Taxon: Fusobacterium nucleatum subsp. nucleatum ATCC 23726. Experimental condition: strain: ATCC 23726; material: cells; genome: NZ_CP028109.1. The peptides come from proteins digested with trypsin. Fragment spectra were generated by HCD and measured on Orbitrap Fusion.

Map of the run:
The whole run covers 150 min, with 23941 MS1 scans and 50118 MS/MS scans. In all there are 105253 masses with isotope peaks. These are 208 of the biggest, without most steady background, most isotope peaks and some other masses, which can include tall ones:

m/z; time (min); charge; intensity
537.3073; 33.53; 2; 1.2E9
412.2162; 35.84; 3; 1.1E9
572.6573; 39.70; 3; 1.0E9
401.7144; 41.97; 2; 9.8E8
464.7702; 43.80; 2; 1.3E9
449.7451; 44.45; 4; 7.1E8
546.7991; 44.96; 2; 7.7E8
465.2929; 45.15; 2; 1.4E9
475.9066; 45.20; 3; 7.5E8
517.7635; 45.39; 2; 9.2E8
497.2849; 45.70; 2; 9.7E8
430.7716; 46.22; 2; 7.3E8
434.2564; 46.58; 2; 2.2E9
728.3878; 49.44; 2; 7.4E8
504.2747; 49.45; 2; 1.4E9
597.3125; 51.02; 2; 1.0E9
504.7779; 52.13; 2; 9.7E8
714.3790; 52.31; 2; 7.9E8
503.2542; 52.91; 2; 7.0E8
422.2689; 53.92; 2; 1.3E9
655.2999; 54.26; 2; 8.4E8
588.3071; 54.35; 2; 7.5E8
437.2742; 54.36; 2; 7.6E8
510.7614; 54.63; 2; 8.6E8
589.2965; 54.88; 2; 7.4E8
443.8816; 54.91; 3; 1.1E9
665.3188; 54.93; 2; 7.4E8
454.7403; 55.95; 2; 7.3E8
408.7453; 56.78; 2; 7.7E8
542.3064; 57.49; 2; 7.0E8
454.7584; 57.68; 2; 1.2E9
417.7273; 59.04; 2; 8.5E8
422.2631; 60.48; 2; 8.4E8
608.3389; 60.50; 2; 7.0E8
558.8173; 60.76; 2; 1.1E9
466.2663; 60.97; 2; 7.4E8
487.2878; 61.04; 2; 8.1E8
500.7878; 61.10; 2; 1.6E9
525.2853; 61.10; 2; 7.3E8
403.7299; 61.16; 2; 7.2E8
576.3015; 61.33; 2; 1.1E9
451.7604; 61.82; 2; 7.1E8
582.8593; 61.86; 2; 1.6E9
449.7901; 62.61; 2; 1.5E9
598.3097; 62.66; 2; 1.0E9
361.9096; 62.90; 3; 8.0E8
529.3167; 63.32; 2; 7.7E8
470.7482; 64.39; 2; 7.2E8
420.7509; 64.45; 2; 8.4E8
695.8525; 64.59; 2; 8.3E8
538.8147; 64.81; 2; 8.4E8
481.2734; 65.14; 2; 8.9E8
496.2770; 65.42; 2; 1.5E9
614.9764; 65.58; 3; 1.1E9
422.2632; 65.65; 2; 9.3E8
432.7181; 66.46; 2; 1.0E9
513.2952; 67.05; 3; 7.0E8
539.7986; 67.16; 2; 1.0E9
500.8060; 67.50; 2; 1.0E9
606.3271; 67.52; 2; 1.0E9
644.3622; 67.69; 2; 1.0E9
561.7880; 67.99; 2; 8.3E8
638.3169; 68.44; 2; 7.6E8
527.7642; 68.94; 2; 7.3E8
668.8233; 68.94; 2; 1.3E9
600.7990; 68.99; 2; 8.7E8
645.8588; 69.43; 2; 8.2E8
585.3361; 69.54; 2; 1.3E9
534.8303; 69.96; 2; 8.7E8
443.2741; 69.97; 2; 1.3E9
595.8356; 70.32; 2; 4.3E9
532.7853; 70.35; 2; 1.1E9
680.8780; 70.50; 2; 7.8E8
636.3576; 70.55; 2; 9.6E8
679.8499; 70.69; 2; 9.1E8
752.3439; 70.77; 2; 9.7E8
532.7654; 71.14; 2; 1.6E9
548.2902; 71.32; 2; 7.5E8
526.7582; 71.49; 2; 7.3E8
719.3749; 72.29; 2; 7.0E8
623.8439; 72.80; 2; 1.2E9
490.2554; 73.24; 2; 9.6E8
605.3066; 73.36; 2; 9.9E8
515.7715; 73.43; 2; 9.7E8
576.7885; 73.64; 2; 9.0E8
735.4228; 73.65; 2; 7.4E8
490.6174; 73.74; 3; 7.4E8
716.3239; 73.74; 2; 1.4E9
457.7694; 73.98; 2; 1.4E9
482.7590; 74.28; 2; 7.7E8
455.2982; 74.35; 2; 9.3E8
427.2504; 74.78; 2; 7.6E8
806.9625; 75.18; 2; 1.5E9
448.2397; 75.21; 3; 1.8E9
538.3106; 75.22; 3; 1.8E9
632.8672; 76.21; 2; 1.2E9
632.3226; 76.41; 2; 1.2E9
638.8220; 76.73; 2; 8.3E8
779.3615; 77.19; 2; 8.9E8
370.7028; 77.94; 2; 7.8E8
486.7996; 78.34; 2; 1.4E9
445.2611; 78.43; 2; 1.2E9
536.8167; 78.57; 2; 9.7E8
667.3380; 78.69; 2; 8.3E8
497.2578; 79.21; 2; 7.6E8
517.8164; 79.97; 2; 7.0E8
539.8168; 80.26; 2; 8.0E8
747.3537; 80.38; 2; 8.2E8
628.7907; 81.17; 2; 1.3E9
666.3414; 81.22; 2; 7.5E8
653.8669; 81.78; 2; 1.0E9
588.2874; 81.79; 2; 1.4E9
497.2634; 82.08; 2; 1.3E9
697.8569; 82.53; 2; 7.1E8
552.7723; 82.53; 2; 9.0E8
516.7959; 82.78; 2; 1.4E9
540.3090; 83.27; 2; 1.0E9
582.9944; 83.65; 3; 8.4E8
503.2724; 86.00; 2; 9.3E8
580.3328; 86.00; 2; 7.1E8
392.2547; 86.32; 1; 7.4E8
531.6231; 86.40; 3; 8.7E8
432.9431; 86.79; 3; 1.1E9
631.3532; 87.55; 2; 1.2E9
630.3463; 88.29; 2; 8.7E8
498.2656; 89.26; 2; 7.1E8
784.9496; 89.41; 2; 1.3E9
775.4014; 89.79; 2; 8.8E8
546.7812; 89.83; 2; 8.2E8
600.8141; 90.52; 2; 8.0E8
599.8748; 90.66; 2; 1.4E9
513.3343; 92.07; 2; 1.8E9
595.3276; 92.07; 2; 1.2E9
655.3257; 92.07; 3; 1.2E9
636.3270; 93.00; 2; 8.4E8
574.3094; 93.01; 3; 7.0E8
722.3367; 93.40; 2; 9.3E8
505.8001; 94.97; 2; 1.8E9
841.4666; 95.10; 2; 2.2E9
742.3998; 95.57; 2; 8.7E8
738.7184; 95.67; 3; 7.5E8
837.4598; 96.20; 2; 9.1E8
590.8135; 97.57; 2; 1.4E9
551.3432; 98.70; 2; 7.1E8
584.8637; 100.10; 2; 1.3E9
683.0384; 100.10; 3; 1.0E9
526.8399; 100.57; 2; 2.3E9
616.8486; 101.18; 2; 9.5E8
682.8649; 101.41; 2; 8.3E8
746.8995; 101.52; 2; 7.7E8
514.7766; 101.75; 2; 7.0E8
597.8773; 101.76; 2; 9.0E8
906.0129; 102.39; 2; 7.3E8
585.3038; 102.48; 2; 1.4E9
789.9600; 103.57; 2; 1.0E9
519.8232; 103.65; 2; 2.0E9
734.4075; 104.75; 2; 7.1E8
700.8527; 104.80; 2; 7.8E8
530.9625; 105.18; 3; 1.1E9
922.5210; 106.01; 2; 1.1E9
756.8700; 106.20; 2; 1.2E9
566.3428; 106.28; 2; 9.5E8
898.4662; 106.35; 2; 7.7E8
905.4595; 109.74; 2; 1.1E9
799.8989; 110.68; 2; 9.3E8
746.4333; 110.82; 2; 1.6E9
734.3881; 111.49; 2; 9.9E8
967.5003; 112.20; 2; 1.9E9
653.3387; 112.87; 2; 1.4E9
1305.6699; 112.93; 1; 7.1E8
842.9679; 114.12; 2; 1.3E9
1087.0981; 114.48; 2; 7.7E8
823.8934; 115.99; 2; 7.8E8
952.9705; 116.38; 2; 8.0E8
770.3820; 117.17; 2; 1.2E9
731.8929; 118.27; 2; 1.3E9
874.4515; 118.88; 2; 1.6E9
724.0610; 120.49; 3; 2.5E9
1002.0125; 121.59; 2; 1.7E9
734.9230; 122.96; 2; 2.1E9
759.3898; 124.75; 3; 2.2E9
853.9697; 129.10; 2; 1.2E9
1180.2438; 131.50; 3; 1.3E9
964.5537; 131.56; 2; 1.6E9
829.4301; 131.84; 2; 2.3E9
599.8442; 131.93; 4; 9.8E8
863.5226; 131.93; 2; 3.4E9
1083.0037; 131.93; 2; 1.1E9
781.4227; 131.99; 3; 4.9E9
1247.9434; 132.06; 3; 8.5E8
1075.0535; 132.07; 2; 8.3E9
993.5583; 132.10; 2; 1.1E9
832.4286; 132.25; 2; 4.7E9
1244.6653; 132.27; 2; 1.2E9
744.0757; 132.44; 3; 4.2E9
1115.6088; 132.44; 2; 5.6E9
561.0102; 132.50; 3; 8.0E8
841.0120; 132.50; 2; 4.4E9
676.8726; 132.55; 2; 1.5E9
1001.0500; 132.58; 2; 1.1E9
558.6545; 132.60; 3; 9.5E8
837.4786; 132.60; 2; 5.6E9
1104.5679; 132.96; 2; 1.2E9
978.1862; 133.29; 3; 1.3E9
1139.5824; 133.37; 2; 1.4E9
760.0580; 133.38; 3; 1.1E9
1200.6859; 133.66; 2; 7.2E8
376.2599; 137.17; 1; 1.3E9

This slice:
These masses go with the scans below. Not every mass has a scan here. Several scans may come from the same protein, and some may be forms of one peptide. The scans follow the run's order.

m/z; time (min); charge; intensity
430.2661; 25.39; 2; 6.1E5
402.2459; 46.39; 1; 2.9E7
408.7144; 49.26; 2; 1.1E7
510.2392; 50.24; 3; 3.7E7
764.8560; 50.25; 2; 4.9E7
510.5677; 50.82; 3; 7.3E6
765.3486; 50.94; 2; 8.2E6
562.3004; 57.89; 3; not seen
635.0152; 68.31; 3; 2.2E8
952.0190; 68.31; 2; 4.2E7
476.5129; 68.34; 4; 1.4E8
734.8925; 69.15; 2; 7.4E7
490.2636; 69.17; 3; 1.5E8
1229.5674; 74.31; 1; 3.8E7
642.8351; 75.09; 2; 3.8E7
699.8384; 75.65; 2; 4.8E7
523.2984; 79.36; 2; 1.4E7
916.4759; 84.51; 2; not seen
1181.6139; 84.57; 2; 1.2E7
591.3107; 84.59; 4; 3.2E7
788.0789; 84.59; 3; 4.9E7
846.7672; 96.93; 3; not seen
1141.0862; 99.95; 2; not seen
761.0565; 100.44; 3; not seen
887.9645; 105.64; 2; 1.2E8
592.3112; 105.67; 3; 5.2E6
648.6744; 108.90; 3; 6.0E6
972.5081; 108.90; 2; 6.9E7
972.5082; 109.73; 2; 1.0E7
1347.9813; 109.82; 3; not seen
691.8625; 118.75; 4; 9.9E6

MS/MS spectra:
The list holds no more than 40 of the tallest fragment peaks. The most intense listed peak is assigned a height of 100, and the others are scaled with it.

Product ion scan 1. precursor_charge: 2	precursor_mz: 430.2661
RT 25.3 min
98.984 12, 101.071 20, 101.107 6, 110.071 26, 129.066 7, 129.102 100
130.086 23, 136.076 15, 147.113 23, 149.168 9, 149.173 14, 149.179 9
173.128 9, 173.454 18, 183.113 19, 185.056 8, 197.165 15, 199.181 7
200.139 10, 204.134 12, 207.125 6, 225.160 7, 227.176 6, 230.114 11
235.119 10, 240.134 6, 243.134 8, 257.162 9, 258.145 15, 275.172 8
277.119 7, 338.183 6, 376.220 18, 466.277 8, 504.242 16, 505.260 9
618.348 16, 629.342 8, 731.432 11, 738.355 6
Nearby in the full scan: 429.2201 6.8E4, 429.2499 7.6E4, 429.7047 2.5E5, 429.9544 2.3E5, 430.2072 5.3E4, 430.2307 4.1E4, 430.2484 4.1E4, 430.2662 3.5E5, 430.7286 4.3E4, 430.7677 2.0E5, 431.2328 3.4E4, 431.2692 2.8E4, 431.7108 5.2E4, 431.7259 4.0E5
Identified fragments: 147.11 y1 +K; 275.17 y2 +Q; 376.22 y3 +T; 505.26 y4 +E; 618.35 y5 +I; 731.43 y6 +L; 129.10 y1-18; 130.09 y1-17; 257.16 y2-18; 258.15 y2-17; 225.16 b2-17; 101.11 a1; 101.07 immonium Q
Top hit: KLIETQK 99%
Source protein: von Willebrand factor type A domain protein (HMPREF0397_0202, D5RAG7)

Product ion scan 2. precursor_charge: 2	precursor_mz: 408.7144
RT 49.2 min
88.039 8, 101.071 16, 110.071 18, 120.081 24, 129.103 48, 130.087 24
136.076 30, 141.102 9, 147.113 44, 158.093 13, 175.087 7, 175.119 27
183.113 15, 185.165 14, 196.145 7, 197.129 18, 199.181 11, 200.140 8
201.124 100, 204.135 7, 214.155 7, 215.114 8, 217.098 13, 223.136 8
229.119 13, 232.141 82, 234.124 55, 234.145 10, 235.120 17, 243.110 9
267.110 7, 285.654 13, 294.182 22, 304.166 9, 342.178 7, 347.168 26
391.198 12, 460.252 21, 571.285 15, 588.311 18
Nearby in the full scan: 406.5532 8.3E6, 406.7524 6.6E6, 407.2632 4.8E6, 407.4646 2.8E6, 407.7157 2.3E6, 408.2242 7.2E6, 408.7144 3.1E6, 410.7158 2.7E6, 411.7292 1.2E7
Identified fragments: 175.12 y1 +R; 232.14 y2 +G; 347.17 y3 +N[Deamidated]; 460.25 y4 +I; 588.31 y5 +Q; 229.12 b2 +DL; 158.09 y1-17; 215.11 y2-17; 571.29 y5-17; 88.04 a1; 201.12 a2; 101.07 immonium Q
Top hit: DLQIN[Deamidated]GR 99%
Source protein: Inosine-5'-monophosphate dehydrogenase (guaB, D5RBF8)

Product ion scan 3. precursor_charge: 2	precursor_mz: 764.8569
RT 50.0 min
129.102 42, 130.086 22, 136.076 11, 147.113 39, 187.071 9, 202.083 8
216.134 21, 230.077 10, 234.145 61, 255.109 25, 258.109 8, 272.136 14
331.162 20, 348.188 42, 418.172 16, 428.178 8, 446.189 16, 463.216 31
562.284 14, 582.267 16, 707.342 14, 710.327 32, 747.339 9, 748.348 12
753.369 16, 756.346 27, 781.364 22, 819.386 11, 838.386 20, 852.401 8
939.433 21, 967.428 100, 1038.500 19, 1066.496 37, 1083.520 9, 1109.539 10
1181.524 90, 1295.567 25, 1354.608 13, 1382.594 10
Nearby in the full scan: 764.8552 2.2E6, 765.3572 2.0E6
Identified fragments: 147.11 y1 +K; 234.15 y2 +S; 348.19 y3 +N; 463.22 y4 +D; 562.28 y5 +V; 748.35 y7 +GE; 819.39 y8 +A; 707.34 y12^2; 272.14 b2 +DR; 582.27 b4 +YF; 710.33 b5 +Q; 781.36 b6 +A; 838.39 b7 +G; 967.43 b8 +E; 1066.50 b9 +V; 1181.52 b10 +D; 1295.57 b11 +N; 1382.59 b12 +S; 129.10 y1-18; 130.09 y1-17; 216.13 y2-18; 331.16 y3-17; 446.19 y4-17; 255.11 b2-17; 418.17 b3-17; 753.37 a6; 939.43 a8; 1038.50 a9; 1354.61 a12; 756.35 precursor-17^2; 187.07 GE internal; 202.08 NS internal; 230.08 DN internal; 258.11 AGE internal; 136.08 immonium Y
Top hit: DRYFQAGEVDNSK 99%
Source protein: Inosine-5'-monophosphate dehydrogenase (guaB, D5RBF8)

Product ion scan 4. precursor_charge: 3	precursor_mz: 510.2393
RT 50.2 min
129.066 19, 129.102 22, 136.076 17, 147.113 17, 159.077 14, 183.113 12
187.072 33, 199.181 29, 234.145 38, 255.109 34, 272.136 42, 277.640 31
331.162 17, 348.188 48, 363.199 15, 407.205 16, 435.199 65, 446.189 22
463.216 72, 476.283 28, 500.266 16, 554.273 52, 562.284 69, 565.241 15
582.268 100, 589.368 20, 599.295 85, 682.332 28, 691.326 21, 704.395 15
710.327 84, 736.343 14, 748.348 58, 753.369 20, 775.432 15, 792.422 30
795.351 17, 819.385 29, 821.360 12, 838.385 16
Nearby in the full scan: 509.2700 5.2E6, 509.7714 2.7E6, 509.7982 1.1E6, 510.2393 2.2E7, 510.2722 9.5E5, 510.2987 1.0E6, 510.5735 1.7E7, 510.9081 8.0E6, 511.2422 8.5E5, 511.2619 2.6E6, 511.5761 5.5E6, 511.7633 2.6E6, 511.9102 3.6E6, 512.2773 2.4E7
The same neutral mass as scan 3, in a different charge state and at about the same time. The peaks in common include that scan's b7, y1, y2, y3, y4, y5, y7 and y8.
Identified fragments: 147.11 y1 +K; 234.15 y2 +S; 348.19 y3 +N; 463.22 y4 +D; 562.28 y5 +V; 691.33 y6 +E; 748.35 y7 +G; 819.39 y8 +A; 272.14 b2 +DR; 435.20 b3 +Y; 582.27 b4 +F; 710.33 b5 +Q; 838.39 b7 +AG; 129.10 y1-18; 331.16 y3-17; 446.19 y4-17; 255.11 b2-17; 565.24 b4-17; 821.36 b7-17; 407.21 a3; 554.27 a4; 682.33 a5; 129.07 AG internal; 159.08 GE-28 internal; 187.07 GE internal; 136.08 immonium Y
Top hit: DRYFQAGEVDNSK 99%
Source protein: Inosine-5'-monophosphate dehydrogenase (guaB, D5RBF8)
Further peaks fit a co-eluting peptide: QNADILTSR, charge 2, m/z 509.27; its peaks: 363.20 y3; 476.28 y4; 589.37 y5; 704.40 y6; 775.43 y7

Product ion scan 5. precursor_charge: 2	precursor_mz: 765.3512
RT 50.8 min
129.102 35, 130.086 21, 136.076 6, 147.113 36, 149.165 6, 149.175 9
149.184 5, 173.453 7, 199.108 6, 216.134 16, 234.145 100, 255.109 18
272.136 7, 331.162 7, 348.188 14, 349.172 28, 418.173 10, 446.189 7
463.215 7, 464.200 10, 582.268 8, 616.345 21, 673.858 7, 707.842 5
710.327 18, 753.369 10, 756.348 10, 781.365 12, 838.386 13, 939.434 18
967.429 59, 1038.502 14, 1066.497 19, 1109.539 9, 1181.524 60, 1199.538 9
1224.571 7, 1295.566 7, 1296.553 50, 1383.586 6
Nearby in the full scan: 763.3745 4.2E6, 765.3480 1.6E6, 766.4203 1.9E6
Relative to scan 3, this peptide measures about 0.99 Da heavier. Shared peaks include scan 3's b5, b6, b7, b8, b9, b10, y1 and y2. Moved by the same mass, divided by the ion's charge: scan 3's b11 to 1296.55, b12 to 1383.59, y3 to 349.17, y4 to 464.20, y12^2 to 707.84.
Identified fragments: 147.11 y1 +K; 234.15 y2 +S; 349.17 y3 +N[Deamidated]; 464.20 y4 +D; 707.84 y12^2; 272.14 b2 +DR; 582.27 b4 +YF; 710.33 b5 +Q; 781.37 b6 +A; 838.39 b7 +G; 967.43 b8 +E; 1066.50 b9 +V; 1181.52 b10 +D; 1296.55 b11 +N[Deamidated]; 1383.59 b12 +S; 129.10 y1-18; 130.09 y1-17; 216.13 y2-18; 331.16 y3-18; 446.19 y4-18; 255.11 b2-17; 418.17 b3-17; 753.37 a6; 939.43 a8; 1038.50 a9; 756.35 precursor-18^2; 136.08 immonium Y
Top hit: DRYFQAGEVDN[Deamidated]SK 99%
Source protein: Inosine-5'-monophosphate dehydrogenase (guaB, D5RBF8)

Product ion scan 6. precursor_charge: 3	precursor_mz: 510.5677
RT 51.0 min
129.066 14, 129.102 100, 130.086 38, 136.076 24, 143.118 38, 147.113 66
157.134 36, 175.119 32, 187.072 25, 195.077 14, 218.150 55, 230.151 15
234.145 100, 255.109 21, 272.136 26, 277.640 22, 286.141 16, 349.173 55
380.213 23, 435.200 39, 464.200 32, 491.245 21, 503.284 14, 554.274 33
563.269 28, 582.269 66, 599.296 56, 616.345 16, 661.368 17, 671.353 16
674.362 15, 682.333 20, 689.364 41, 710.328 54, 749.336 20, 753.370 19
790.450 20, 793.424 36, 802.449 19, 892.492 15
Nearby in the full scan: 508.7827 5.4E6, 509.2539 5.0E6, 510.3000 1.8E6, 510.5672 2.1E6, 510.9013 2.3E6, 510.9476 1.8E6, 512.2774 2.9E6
The same neutral mass as scan 5, in a different charge state and at about the same time. Recurring here: scan 5's b2, b4, b5, y1, y2, y3 and y4.
Identified fragments: 147.11 y1 +K; 234.15 y2 +S; 349.17 y3 +N[Deamidated]; 464.20 y4 +D; 563.27 y5 +V; 749.34 y7 +GE; 272.14 b2 +DR; 435.20 b3 +Y; 582.27 b4 +F; 710.33 b5 +Q; 129.10 y1-18; 130.09 y1-17; 255.11 b2-17; 554.27 a4; 682.33 a5; 129.07 AG internal; 187.07 GE internal; 286.14 GEV internal; 136.08 immonium Y
Top hit: DRYFQAGEVDN[Deamidated]SK 99%
Source protein: Inosine-5'-monophosphate dehydrogenase (guaB, D5RBF8)

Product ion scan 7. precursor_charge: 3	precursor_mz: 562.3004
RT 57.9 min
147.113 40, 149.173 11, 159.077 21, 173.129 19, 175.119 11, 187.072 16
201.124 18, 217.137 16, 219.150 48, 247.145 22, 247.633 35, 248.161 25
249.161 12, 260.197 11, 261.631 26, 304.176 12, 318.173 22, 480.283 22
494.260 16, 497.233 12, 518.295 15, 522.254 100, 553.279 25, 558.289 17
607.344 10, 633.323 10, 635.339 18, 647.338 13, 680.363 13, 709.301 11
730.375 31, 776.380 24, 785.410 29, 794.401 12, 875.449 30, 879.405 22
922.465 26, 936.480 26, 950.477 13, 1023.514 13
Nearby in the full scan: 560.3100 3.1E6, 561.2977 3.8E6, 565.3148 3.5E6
Identified fragments: 175.12 y1 +R; 518.30 y4 +TIE; 633.32 y5 +D; 730.38 y6 +P; 558.29 b5; 785.41 b8 +AVG
Top hit: LRC[Carbamidomethyl]GAAVGVAPDTIER 90%
Source protein: Inosine-5'-monophosphate dehydrogenase (guaB, D5RBF8)
Further peaks fit a co-eluting peptide: NRNHLIGENGVYGIK, charge 3, m/z 561.97; its peaks: 147.11 y1; 260.20 y2; 480.28 y4; 522.25 b4; 635.34 b5; 936.48 y9

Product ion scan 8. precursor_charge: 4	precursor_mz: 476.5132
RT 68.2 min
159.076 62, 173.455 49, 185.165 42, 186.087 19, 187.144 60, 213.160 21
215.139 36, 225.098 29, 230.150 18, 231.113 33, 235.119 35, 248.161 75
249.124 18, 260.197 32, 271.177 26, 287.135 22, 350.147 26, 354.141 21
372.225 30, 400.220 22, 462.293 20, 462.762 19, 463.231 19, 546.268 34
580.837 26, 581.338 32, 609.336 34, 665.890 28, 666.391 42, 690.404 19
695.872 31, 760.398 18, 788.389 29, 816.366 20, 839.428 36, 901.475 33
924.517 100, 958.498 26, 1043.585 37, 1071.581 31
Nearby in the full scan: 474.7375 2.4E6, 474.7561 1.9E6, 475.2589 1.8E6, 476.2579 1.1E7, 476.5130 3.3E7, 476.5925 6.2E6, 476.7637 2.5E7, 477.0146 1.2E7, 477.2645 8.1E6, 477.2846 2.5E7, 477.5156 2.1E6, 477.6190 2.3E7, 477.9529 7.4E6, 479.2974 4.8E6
Identified fragments: 248.16 y2 +TK; 462.29 y4 +TI; 690.40 y6 +DI; 924.52 y8 +PH; 462.76 y8^2; 695.87 y12^2; 215.14 b2 +IT; 400.22 b5 +GAG; 230.15 y2-18; 187.14 a2; 372.23 a5; 186.09 GAG internal; 287.14 TGAG internal; 350.15 PHD internal; 354.14 ESH internal; 463.23 PHDI internal
Top hit: ITGAGLIESHPHDITITK 90%
Source protein: Inosine-5'-monophosphate dehydrogenase (guaB, D5RBF8)

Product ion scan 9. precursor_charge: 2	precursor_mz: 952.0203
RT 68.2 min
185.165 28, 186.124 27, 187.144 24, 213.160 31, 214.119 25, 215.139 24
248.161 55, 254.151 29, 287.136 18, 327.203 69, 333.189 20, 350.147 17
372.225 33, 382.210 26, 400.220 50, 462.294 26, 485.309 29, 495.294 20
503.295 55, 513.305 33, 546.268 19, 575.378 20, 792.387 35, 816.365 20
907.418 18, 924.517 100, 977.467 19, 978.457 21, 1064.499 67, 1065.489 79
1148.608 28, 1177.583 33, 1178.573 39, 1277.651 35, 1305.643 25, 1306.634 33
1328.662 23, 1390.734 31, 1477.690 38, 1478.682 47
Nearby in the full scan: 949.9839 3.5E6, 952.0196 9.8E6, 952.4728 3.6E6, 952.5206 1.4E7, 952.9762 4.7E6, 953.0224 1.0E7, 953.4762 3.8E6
The same neutral mass as scan 8, in a different charge state and at about the same time. Recurring here: that scan's b2, b5, y2, y4 and y8.
Identified fragments: 248.16 y2 +TK; 462.29 y4 +TI; 575.38 y5 +I; 924.52 y8 +PHD; 1148.61 y10 +SH; 1277.65 y11 +E; 1390.73 y12 +I; 215.14 b2 +IT; 400.22 b5 +GAG; 513.31 b6 +L; 1328.66 b13; 254.15 b3-18; 382.21 b5-18; 495.29 b6-18; 187.14 a2; 372.23 a5; 485.31 a6; 287.14 TGAG internal; 350.15 PHD internal
Top hit: ITGAGLIESHPHDITITK 99%
Source protein: Inosine-5'-monophosphate dehydrogenase (guaB, D5RBF8)
Further peaks fit a co-eluting peptide: IVNVGDGAISANSSDAVTGR, charge 2, m/z 951.98; its peaks: 213.16 b2; 327.20 b3; 333.19 y3; 503.30 y5; 792.39 y8; 977.47 y10; 1064.50 y11; 1177.58 y12; 1305.64 y14; 1477.69 y16

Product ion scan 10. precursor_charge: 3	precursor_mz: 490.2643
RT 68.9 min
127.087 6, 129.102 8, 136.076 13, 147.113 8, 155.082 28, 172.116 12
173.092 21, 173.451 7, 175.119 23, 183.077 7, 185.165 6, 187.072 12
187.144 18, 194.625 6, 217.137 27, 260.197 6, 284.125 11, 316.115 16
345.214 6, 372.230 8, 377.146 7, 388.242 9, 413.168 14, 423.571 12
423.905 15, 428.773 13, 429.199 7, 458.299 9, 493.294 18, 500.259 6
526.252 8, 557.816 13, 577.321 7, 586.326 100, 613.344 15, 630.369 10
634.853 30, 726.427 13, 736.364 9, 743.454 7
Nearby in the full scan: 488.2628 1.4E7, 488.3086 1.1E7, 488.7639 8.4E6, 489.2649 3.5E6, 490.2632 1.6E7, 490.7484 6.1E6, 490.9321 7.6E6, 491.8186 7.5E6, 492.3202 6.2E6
Identified fragments: 175.12 y1 +R; 388.24 y3 +GR; 194.63 y3^2; 630.37 y5 +LE; 743.45 y6 +I; 372.23 y6^2; 428.77 y7^2 +I; 493.29 y8^2 +E; 557.82 y9^2 +E; 586.33 y10^2 +G; 634.85 y11^2 +P; 423.57 y11^3; 500.26 y4-17; 613.34 y5-17; 726.43 y6-17; 577.32 y10-18^2; 183.08 b2-18; 173.09 a2; 127.09 PG-28 internal; 155.08 PG internal; 187.07 GE internal; 284.13 PGE internal; 316.12 GEE internal; 413.17 PGEE internal; 429.20 GEEI internal; 526.25 PGEEI internal; 423.91 y11^3 13C
Top hit: EAPGEEIILEGRR 99%
Source protein: Inosine-5'-monophosphate dehydrogenase (guaB, D5RBF8)

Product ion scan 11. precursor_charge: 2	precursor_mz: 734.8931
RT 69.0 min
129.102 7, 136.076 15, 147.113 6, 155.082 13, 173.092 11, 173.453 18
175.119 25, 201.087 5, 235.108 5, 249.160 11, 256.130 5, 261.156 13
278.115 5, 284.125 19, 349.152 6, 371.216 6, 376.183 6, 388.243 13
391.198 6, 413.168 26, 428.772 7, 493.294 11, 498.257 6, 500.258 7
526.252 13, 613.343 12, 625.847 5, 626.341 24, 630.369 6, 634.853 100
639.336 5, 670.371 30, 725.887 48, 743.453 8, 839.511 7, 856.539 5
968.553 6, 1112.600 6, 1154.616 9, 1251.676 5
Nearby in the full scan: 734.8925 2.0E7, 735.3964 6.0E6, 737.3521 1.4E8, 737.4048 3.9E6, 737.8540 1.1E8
The same neutral mass as scan 10, at another charge and at about the same time. Shared peaks include scan 10's y1, y3, y5, y6, y7^2, y8^2 and y11^2.
Identified fragments: 175.12 y1 +R; 388.24 y3 +GR; 630.37 y5 +LE; 743.45 y6 +I; 856.54 y7 +I; 428.77 y7^2; 493.29 y8^2 +E; 634.85 y11^2 +PGE; 670.37 y12^2 +A; 201.09 b2 +EA; 371.22 y3-17; 500.26 y4-17; 613.34 y5-17; 839.51 y7-17; 968.55 y8-17; 1154.62 y10-17; 1251.68 y11-17; 625.85 y11-18^2; 626.34 y11-17^2; 173.09 a2; 725.89 precursor-18^2; 155.08 PG internal; 284.13 PGE internal; 413.17 PGEE internal; 526.25 PGEEI internal; 639.34 PGEEII internal
Top hit: EAPGEEIILEGRR 99%
Source protein: Inosine-5'-monophosphate dehydrogenase (guaB, D5RBF8)

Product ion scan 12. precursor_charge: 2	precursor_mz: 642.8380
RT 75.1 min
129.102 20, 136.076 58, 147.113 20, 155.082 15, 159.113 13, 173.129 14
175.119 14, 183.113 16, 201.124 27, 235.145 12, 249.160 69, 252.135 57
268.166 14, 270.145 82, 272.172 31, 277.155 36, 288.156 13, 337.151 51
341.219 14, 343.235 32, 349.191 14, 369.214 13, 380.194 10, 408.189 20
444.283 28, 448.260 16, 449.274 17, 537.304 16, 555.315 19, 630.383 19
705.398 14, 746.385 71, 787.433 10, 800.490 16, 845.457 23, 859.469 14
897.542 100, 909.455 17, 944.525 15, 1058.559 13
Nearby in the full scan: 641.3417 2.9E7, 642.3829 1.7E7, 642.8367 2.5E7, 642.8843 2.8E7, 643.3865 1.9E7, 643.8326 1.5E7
Identified fragments: 147.11 y1 +K; 349.19 y3 +AM; 448.26 y4 +V; 705.40 y7 +GSI; 909.46 y9 +GM[Oxidation]; 277.16 b2 +IY; 129.10 y1-18; 845.46 y9-64; 944.53 y10-64; 249.16 a2; 136.08 immonium Y
Top hit: IYVGM[Oxidation]GSIVAMK 90%
Source protein: Inosine-5'-monophosphate dehydrogenase (guaB, D5RBF8)
Further peaks fit a co-eluting peptide: ISSVPGISVTPVK, charge 2, m/z 642.38; its peaks: 201.12 b2; 288.16 b3; 343.24 y3; 444.28 y4; 630.38 y6; 800.49 y8; 897.54 y9

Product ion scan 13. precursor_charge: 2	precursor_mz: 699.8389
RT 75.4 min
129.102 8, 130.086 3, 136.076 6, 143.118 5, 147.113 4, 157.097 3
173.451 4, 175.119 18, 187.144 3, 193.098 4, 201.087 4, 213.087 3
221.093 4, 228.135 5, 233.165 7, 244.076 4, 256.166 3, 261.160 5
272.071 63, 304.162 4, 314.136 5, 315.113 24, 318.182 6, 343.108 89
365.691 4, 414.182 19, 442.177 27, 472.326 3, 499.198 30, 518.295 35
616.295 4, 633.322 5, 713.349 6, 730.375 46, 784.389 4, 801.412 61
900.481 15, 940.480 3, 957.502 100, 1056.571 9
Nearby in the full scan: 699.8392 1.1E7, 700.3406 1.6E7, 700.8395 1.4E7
Relative to scan 7, this peptide measures about 286.22 Da lighter. Recurring here: that scan's y1, y4, y5 and y6. Moved by the same mass: that scan's b5 to 272.07 (b3 here), b8 to 499.20 (b6 here).
Identified fragments: 175.12 y1 +R; 304.16 y2 +E; 518.30 y4 +TI; 633.32 y5 +D; 730.38 y6 +P; 801.41 y7 +A; 900.48 y8 +V; 957.50 y9 +G; 1056.57 y10 +V; 272.07 b3 +C[Pyro-carbamidomethyl]GA; 343.11 b4 +A; 442.18 b5 +V; 499.20 b6 +G; 616.30 y5-17; 713.35 y6-17; 784.39 y7-17; 940.48 y9-17; 244.08 a3; 315.11 a4; 414.18 a5; 129.10 VG-28 internal; 157.10 VG internal; 213.09 PD internal; 228.14 AVG internal; 256.17 VGV internal; 314.14 PDT internal
Top hit: C[Pyro-carbamidomethyl]GAAVGVAPDTIER 70%
Source protein: Inosine-5'-monophosphate dehydrogenase (guaB, D5RBF8), if the peptide is right

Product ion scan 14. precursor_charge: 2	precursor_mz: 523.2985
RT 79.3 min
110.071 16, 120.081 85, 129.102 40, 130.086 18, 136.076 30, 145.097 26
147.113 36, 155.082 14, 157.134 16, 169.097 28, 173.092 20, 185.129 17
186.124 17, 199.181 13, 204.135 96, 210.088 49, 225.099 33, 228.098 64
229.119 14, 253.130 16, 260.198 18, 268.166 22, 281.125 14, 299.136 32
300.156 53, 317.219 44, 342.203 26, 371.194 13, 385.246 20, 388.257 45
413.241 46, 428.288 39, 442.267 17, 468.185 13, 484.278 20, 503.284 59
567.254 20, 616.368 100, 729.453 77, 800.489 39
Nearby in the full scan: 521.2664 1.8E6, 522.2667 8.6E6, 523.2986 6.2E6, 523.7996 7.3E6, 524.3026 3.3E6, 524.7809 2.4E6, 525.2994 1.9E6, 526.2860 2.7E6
Identified fragments: 147.11 y1 +K; 204.14 y2 +G; 317.22 y3 +I; 388.26 y4 +A; 503.28 y5 +D; 616.37 y6 +L; 729.45 y7 +L; 800.49 y8 +A; 129.10 y1-18; 130.09 y1-17; 186.12 y2-18; 442.27 y9-18^2; 228.10 b3-18; 299.14 b4-18; 145.10 TA-28 internal; 155.08 TA-18 internal; 157.13 AL-28 internal; 173.09 TA internal; 185.13 AL internal; 229.12 LD internal; 300.16 LDA internal; 342.20 LLD internal; 413.24 ALLD internal
Top hit: GSTALLDAIGK 99%
Source protein: von Willebrand factor type A domain protein (HMPREF0397_0202, D5RAG7)

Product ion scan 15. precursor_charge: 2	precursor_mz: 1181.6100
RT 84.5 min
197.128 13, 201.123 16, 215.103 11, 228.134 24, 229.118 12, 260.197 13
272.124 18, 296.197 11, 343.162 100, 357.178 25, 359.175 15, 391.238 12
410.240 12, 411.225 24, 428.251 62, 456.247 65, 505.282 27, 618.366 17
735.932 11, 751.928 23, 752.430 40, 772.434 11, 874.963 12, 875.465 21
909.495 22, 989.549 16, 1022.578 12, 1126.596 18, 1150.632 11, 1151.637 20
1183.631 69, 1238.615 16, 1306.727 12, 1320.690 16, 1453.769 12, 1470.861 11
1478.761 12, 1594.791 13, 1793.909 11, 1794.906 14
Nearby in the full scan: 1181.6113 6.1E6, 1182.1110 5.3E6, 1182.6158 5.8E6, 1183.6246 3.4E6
Identified fragments: 260.20 y2 +IK; 391.24 y3 +M; 505.28 y4 +N; 618.37 y5 +I; 989.55 y9; 1126.60 y10 +H; 1183.63 y11 +G; 1320.69 y12 +H; 1478.76 y14 +SA; 1793.91 y17 +TVD; 228.13 b3 +AGV; 343.16 b4 +D; 456.25 b5 +I; 428.25 a5; 201.12 TV internal; 215.10 VD internal; 229.12 DI internal; 272.12 GVD internal; 359.18 INM internal; 1794.91 y17 13C
Top hit: AGVDIITVDSAHGHSQGVINMIK 99%
Source protein: Inosine-5'-monophosphate dehydrogenase (guaB, D5RBF8)

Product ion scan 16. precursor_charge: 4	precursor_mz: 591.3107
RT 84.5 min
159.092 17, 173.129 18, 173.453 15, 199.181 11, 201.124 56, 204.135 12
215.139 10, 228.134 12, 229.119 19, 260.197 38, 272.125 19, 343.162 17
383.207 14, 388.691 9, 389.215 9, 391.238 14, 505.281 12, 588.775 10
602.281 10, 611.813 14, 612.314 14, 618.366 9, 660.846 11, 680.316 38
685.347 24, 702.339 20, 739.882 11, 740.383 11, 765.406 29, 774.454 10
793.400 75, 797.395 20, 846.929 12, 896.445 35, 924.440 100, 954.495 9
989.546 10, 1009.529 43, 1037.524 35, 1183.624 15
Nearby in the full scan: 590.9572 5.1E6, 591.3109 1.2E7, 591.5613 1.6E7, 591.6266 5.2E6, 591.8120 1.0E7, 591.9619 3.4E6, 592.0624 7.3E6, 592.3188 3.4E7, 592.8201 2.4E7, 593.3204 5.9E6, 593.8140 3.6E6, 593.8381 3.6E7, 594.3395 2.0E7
Same neutral mass as scan 15, at another charge and at about the same time. Shared peaks include that scan's b3, b4, y2, y3, y4, y5, y9 and y11.
Identified fragments: 260.20 y2 +IK; 391.24 y3 +M; 505.28 y4 +N; 618.37 y5 +I; 774.45 y7 +GV; 989.55 y9 +SQ; 1183.62 y11 +GH; 660.85 y12^2 +H; 739.88 y14^2 +SA; 797.40 y15^2 +D; 846.93 y16^2 +V; 228.13 b3 +AGV; 343.16 b4 +D; 272.13 GVD internal; 740.38 y14^2 13C
Top hit: AGVDIITVDSAHGHSQGVINMIK 99%
Source protein: Inosine-5'-monophosphate dehydrogenase (guaB, D5RBF8)

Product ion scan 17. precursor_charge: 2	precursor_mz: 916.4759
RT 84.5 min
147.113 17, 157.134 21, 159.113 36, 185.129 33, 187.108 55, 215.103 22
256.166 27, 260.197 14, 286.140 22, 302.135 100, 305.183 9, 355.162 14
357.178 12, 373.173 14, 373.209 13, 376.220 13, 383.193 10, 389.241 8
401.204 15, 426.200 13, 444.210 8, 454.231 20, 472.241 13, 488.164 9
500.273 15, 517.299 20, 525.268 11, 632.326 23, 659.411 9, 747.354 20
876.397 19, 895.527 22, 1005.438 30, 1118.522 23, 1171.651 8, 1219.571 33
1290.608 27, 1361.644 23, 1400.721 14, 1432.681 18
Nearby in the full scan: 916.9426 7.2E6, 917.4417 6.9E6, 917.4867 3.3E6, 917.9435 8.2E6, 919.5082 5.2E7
Identified fragments: no assignments
Top hit: no peptide assigned

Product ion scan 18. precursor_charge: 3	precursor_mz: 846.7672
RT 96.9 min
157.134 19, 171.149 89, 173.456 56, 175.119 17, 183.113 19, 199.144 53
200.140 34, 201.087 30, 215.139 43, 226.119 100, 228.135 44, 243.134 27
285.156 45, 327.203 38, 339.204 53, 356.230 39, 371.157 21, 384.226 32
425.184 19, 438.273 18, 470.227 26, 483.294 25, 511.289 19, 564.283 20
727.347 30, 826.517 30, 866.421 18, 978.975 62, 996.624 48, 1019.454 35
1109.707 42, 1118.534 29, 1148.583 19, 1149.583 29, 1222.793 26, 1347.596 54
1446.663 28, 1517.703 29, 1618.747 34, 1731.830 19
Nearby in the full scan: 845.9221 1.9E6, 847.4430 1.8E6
Identified fragments: 564.28 y4; 727.35 y5 +Y; 1019.45 y7 +YE; 1347.60 y10 +NDV; 1446.66 y11 +V; 1517.70 y12 +A; 1618.75 y13 +T; 1731.83 y14 +L; 866.42 y14^2; 978.98 y16^2 +PQ; 199.14 b2 +VV; 327.20 b4 +AG; 483.29 b6 +VG; 171.15 a2; 228.14 VAG internal; 285.16 AVN internal; 339.20 PQL internal; 438.27 VPQL internal; 511.29 PQLTA internal
Top hit: VVAGVGVPQLTAVNDVYEYC[Carbamidomethyl]K[Methyl]DK 70%; alternatively VVAGVGVPQLTAVNDVYEYC[Carbamidomethyl]KD[Methyl]K 10%; alternatively VVAGVGVPQLTAVNDVYEYC[Carbamidomethyl]KDK[Methyl] 5%
Too few site-determining ions to place the modification firmly.
Source protein: Inosine-5'-monophosphate dehydrogenase (guaB, D5RBF8)

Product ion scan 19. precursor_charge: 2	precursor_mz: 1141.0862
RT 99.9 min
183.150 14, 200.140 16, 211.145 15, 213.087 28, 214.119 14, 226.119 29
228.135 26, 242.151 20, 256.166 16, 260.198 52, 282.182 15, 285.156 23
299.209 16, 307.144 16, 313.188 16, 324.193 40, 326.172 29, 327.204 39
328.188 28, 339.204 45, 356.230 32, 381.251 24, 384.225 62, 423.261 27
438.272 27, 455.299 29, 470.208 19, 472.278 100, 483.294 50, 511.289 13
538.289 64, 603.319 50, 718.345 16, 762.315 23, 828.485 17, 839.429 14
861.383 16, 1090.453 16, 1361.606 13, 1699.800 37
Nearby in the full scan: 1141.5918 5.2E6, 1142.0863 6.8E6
Identified fragments: 307.14 y2 +C[Carbamidomethyl]K; 470.21 y3 +Y; 762.32 y5 +YE; 861.38 y6 +V; 1090.45 y8 +ND; 1361.61 y11 +TAV; 1699.80 y14 +PQL; 327.20 b4; 483.29 b6 +VG; 299.21 a4; 455.30 a6
Top hit: VVAGVGVPQLTAVNDVYEYC[Carbamidomethyl]K 90%
Source protein: Inosine-5'-monophosphate dehydrogenase (guaB, D5RBF8)

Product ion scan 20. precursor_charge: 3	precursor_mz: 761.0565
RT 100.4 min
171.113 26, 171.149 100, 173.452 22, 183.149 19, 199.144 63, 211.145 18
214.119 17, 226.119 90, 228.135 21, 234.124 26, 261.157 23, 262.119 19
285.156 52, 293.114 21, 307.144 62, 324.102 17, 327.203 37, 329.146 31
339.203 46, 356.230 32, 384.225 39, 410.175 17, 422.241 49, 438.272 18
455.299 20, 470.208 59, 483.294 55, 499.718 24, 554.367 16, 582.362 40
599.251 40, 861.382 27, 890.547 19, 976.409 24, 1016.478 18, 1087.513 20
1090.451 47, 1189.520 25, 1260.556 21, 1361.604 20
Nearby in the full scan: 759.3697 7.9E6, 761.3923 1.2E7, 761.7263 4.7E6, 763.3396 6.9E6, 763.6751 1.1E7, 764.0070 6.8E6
The same neutral mass as scan 19, at another charge and at about the same time. The peaks in common include scan 19's b4, b6, y2, y3, y6, y8 and y11.
Identified fragments: 307.14 y2 +C[Carbamidomethyl]K; 470.21 y3 +Y; 599.25 y4 +E; 861.38 y6 +VY; 976.41 y7 +D; 1090.45 y8 +N; 1189.52 y9 +V; 1260.56 y10 +A; 1361.60 y11 +T; 199.14 b2 +VV; 327.20 b4 +AG; 483.29 b6 +VG; 582.36 b7 +V; 171.15 a2; 455.30 a6; 554.37 a7; 171.11 VA internal; 214.12 VN internal; 226.12 PQ internal; 228.14 VAG internal; 285.16 AVN internal; 293.11 YE internal; 324.10 YC[Carbamidomethyl] internal; 329.15 VND internal; 339.20 PQL internal; 438.27 VPQL internal
Top hit: VVAGVGVPQLTAVNDVYEYC[Carbamidomethyl]K 99%
Source protein: Inosine-5'-monophosphate dehydrogenase (guaB, D5RBF8)

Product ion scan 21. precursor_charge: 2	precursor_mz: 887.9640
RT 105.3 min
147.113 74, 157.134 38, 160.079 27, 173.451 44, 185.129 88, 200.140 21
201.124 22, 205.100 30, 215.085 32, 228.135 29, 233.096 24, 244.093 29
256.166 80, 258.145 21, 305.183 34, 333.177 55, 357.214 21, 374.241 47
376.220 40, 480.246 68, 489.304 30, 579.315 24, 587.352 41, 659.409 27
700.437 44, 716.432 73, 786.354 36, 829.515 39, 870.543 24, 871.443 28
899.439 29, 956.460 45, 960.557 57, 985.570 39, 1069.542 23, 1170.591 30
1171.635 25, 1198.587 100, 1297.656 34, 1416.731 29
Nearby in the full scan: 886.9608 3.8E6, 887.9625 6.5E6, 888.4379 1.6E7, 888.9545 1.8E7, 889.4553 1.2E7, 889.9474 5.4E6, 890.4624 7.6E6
Identified fragments: 147.11 y1 +K; 305.18 y3 +GT; 376.22 y4 +A; 489.30 y5 +L; 659.41 y7 +GL; 716.43 y8 +G; 829.52 y9 +L; 960.56 y10 +M; 185.13 b2 +AL; 256.17 b3 +A; 157.13 a2; 228.14 LGG internal
Top hit: ALAAGGDC[Carbamidomethyl]VMLGGLLAGTK 99%
Source protein: Inosine-5'-monophosphate dehydrogenase (guaB, D5RBF8)

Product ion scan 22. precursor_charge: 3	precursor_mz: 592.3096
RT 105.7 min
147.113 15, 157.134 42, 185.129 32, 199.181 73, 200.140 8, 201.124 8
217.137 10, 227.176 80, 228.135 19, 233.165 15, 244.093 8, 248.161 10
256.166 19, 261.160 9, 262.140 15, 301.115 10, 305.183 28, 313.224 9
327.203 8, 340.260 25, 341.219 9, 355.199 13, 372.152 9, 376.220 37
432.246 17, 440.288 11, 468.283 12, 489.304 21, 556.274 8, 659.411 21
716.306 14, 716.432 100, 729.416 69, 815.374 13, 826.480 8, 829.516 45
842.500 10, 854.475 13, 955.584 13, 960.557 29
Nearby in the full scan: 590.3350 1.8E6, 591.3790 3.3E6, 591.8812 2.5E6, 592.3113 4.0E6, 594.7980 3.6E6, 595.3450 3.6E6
The same neutral mass as scan 21, at another charge and at about the same time. Shared peaks include scan 21's y1, y3, y4, y5, y7, y8, y9 and y10.
Identified fragments: 147.11 y1 +K; 248.16 y2 +T; 305.18 y3 +G; 376.22 y4 +A; 489.30 y5 +L; 659.41 y7 +GL; 716.43 y8 +G; 829.52 y9 +L; 960.56 y10 +M; 185.13 b2 +AL; 256.17 b3 +A; 327.20 b4 +A; 556.27 b7 +GGD; 716.31 b8 +C[Carbamidomethyl]; 815.37 b9 +V; 157.13 a2; 199.18 LL-28 internal; 227.18 LL internal; 228.14 LGG internal; 301.12 AGGD internal; 341.22 LGGL internal
Top hit: ALAAGGDC[Carbamidomethyl]VMLGGLLAGTK 99%
Source protein: Inosine-5'-monophosphate dehydrogenase (guaB, D5RBF8)

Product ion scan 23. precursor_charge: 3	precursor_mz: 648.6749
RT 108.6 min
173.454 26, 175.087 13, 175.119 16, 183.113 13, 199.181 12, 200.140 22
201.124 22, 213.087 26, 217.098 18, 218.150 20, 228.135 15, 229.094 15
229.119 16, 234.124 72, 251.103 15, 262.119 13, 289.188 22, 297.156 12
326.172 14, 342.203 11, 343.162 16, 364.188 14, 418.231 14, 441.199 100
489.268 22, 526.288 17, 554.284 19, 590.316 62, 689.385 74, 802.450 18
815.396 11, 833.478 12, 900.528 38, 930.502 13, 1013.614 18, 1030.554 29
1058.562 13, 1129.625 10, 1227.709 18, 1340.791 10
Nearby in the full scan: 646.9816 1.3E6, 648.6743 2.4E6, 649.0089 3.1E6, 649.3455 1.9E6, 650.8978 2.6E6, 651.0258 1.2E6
Identified fragments: 218.15 y2 +AK; 289.19 y3 +A; 418.23 y4 +E; 489.27 y5 +A; 590.32 y6 +T; 689.39 y7 +V; 1030.55 y11; 1129.63 y12 +V; 262.12 b2 +NF; 815.40 b7; 200.14 y2-18; 201.12 y2-17; 234.12 a2; 213.09 PD internal; 228.14 NI internal; 229.09 GGN internal; 229.12 DL internal; 326.17 PDL internal; 342.20 LDI internal; 343.16 AEAA internal; 441.20 PDLD internal; 554.28 PDLDI internal
Top hit: NFPDLDIVGGNIVTAEAAK 99%
Source protein: Inosine-5'-monophosphate dehydrogenase (guaB, D5RBF8)

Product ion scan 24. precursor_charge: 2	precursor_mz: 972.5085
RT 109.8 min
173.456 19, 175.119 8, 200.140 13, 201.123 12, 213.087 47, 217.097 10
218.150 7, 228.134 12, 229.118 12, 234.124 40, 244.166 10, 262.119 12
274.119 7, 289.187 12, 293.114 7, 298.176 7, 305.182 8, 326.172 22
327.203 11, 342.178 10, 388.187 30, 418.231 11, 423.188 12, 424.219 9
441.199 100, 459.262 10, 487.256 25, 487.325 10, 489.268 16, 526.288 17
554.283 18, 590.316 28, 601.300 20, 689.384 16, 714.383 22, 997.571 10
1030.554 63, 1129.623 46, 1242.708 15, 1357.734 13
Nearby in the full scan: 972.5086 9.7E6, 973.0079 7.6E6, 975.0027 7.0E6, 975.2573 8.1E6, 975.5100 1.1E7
The same neutral mass as scan 23, in a different charge state. The peaks in common include scan 23's y2, y3, y4, y5, y6, y7, y11 and y12.
Identified fragments: 218.15 y2 +AK; 289.19 y3 +A; 418.23 y4 +E; 489.27 y5 +A; 590.32 y6 +T; 689.38 y7 +V; 1030.55 y11; 1129.62 y12 +V; 1242.71 y13 +I; 1357.73 y14 +D; 262.12 b2 +NF; 200.14 y2-18; 201.12 y2-17; 234.12 a2; 326.17 PDL internal; 327.20 NIV internal; 342.18 GGNI internal; 441.20 PDLD internal; 554.28 PDLDI internal
Top hit: NFPDLDIVGGNIVTAEAAK 98%
Source protein: Inosine-5'-monophosphate dehydrogenase (guaB, D5RBF8)

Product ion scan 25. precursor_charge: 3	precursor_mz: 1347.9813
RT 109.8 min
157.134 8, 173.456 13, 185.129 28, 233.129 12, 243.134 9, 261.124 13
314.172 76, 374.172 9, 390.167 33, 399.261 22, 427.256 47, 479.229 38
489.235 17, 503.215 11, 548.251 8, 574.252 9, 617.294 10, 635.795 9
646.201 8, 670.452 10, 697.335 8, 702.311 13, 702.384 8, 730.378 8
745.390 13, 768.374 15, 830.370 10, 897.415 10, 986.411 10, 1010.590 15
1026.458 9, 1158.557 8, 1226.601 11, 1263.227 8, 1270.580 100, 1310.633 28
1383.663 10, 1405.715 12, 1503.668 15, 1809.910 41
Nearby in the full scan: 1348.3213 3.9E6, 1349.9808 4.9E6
Identified fragments: no assignments
Top hit: no peptide assigned

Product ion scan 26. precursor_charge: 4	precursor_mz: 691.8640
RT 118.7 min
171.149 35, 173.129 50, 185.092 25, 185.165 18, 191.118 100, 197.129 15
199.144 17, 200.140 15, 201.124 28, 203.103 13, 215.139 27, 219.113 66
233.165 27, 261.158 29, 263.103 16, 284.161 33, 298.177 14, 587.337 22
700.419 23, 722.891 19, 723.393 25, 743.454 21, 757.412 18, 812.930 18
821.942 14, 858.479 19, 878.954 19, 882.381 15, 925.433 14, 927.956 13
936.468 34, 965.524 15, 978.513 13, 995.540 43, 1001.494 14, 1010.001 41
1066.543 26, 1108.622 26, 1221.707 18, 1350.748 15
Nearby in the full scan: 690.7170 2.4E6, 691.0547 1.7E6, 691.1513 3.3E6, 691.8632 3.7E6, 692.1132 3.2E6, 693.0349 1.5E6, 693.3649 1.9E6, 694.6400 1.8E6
Identified fragments: 261.16 y2 +NK; 743.45 y6; 858.48 y7 +D; 995.54 y8 +H; 1108.62 y9 +L; 1221.71 y10 +L; 1350.75 y11 +E; 757.41 y12^2 +Y; 878.95 y14^2 +DQ; 936.47 y15^2 +D; 1010.00 y16^2 +F; 1066.54 y17^2 +L; 219.11 b2 +AF; 978.51 y8-17; 812.93 y13-17^2; 927.96 y15-17^2; 1001.49 y16-17^2; 191.12 a2; 173.13 TV-28 internal; 185.09 TT-18 internal; 197.13 IT-18 internal; 201.12 TV internal; 203.10 TT internal; 215.14 IT internal; 263.10 FD internal
Top hit: AFITTVLFDDQYELLHDRVNINK 99%
Source protein: von Willebrand factor type A domain protein (HMPREF0397_0202, D5RAG7)

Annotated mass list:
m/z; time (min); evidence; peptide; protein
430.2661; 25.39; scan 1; KLIETQK; von Willebrand factor type A domain protein (D5RAG7)
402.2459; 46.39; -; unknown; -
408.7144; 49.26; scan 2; DLQIN[Deamidated]GR; guaB
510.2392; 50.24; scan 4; DRYFQAGEVDNSK; guaB
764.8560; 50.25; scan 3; DRYFQAGEVDNSK; guaB
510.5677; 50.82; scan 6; DRYFQAGEVDN[Deamidated]SK; guaB
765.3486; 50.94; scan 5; DRYFQAGEVDN[Deamidated]SK; guaB
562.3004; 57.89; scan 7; LRC[Carbamidomethyl]GAAVGVAPDTIER; guaB
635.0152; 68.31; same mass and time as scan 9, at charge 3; ITGAGLIESHPHDITITK; guaB
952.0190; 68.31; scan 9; ITGAGLIESHPHDITITK; guaB
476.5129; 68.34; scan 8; ITGAGLIESHPHDITITK; guaB
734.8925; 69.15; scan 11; EAPGEEIILEGRR; guaB
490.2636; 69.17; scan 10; EAPGEEIILEGRR; guaB
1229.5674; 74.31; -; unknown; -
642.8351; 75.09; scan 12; IYVGM[Oxidation]GSIVAMK; guaB
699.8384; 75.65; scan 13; C[Pyro-carbamidomethyl]GAAVGVAPDTIER (uncertain); guaB, if the peptide is right
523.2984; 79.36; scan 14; GSTALLDAIGK; von Willebrand factor type A domain protein (D5RAG7)
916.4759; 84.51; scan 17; unknown; -
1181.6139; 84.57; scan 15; AGVDIITVDSAHGHSQGVINMIK; guaB
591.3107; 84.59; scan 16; AGVDIITVDSAHGHSQGVINMIK; guaB
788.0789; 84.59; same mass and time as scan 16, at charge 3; AGVDIITVDSAHGHSQGVINMIK; guaB
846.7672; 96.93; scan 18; VVAGVGVPQLTAVNDVYEYC[Carbamidomethyl]K[Methyl]DK (site uncertain); guaB
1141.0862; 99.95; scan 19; VVAGVGVPQLTAVNDVYEYC[Carbamidomethyl]K; guaB
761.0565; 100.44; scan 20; VVAGVGVPQLTAVNDVYEYC[Carbamidomethyl]K; guaB
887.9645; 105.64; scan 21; ALAAGGDC[Carbamidomethyl]VMLGGLLAGTK; guaB
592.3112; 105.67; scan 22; ALAAGGDC[Carbamidomethyl]VMLGGLLAGTK; guaB
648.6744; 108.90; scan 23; NFPDLDIVGGNIVTAEAAK; guaB
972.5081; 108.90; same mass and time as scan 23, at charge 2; NFPDLDIVGGNIVTAEAAK; guaB
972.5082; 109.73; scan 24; NFPDLDIVGGNIVTAEAAK; guaB
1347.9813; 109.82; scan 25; unknown; -
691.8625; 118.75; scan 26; AFITTVLFDDQYELLHDRVNINK; von Willebrand factor type A domain protein (D5RAG7)

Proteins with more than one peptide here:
- Scans 1, 14 and 26: 3 peptides of von Willebrand factor type A domain protein (HMPREF0397_0202, D5RAG7). These scans cover residues 71-93, 106-116 and 160-166 of its 244 residues.
- Scans 2, 3, 4, 5, 6, 7, 8, 9, 10, 11, 12, 15, 16, 18, 19, 20, 21, 22, 23 and 24: 11 peptides of Inosine-5'-monophosphate dehydrogenase (guaB, D5RBF8). These scans cover residues 218-233, 240-262, 267-285, 309-331, 350-381, 384-395, 400-412, 453-459 and 463-480 of its 487 residues. Scan 13 may belong here too.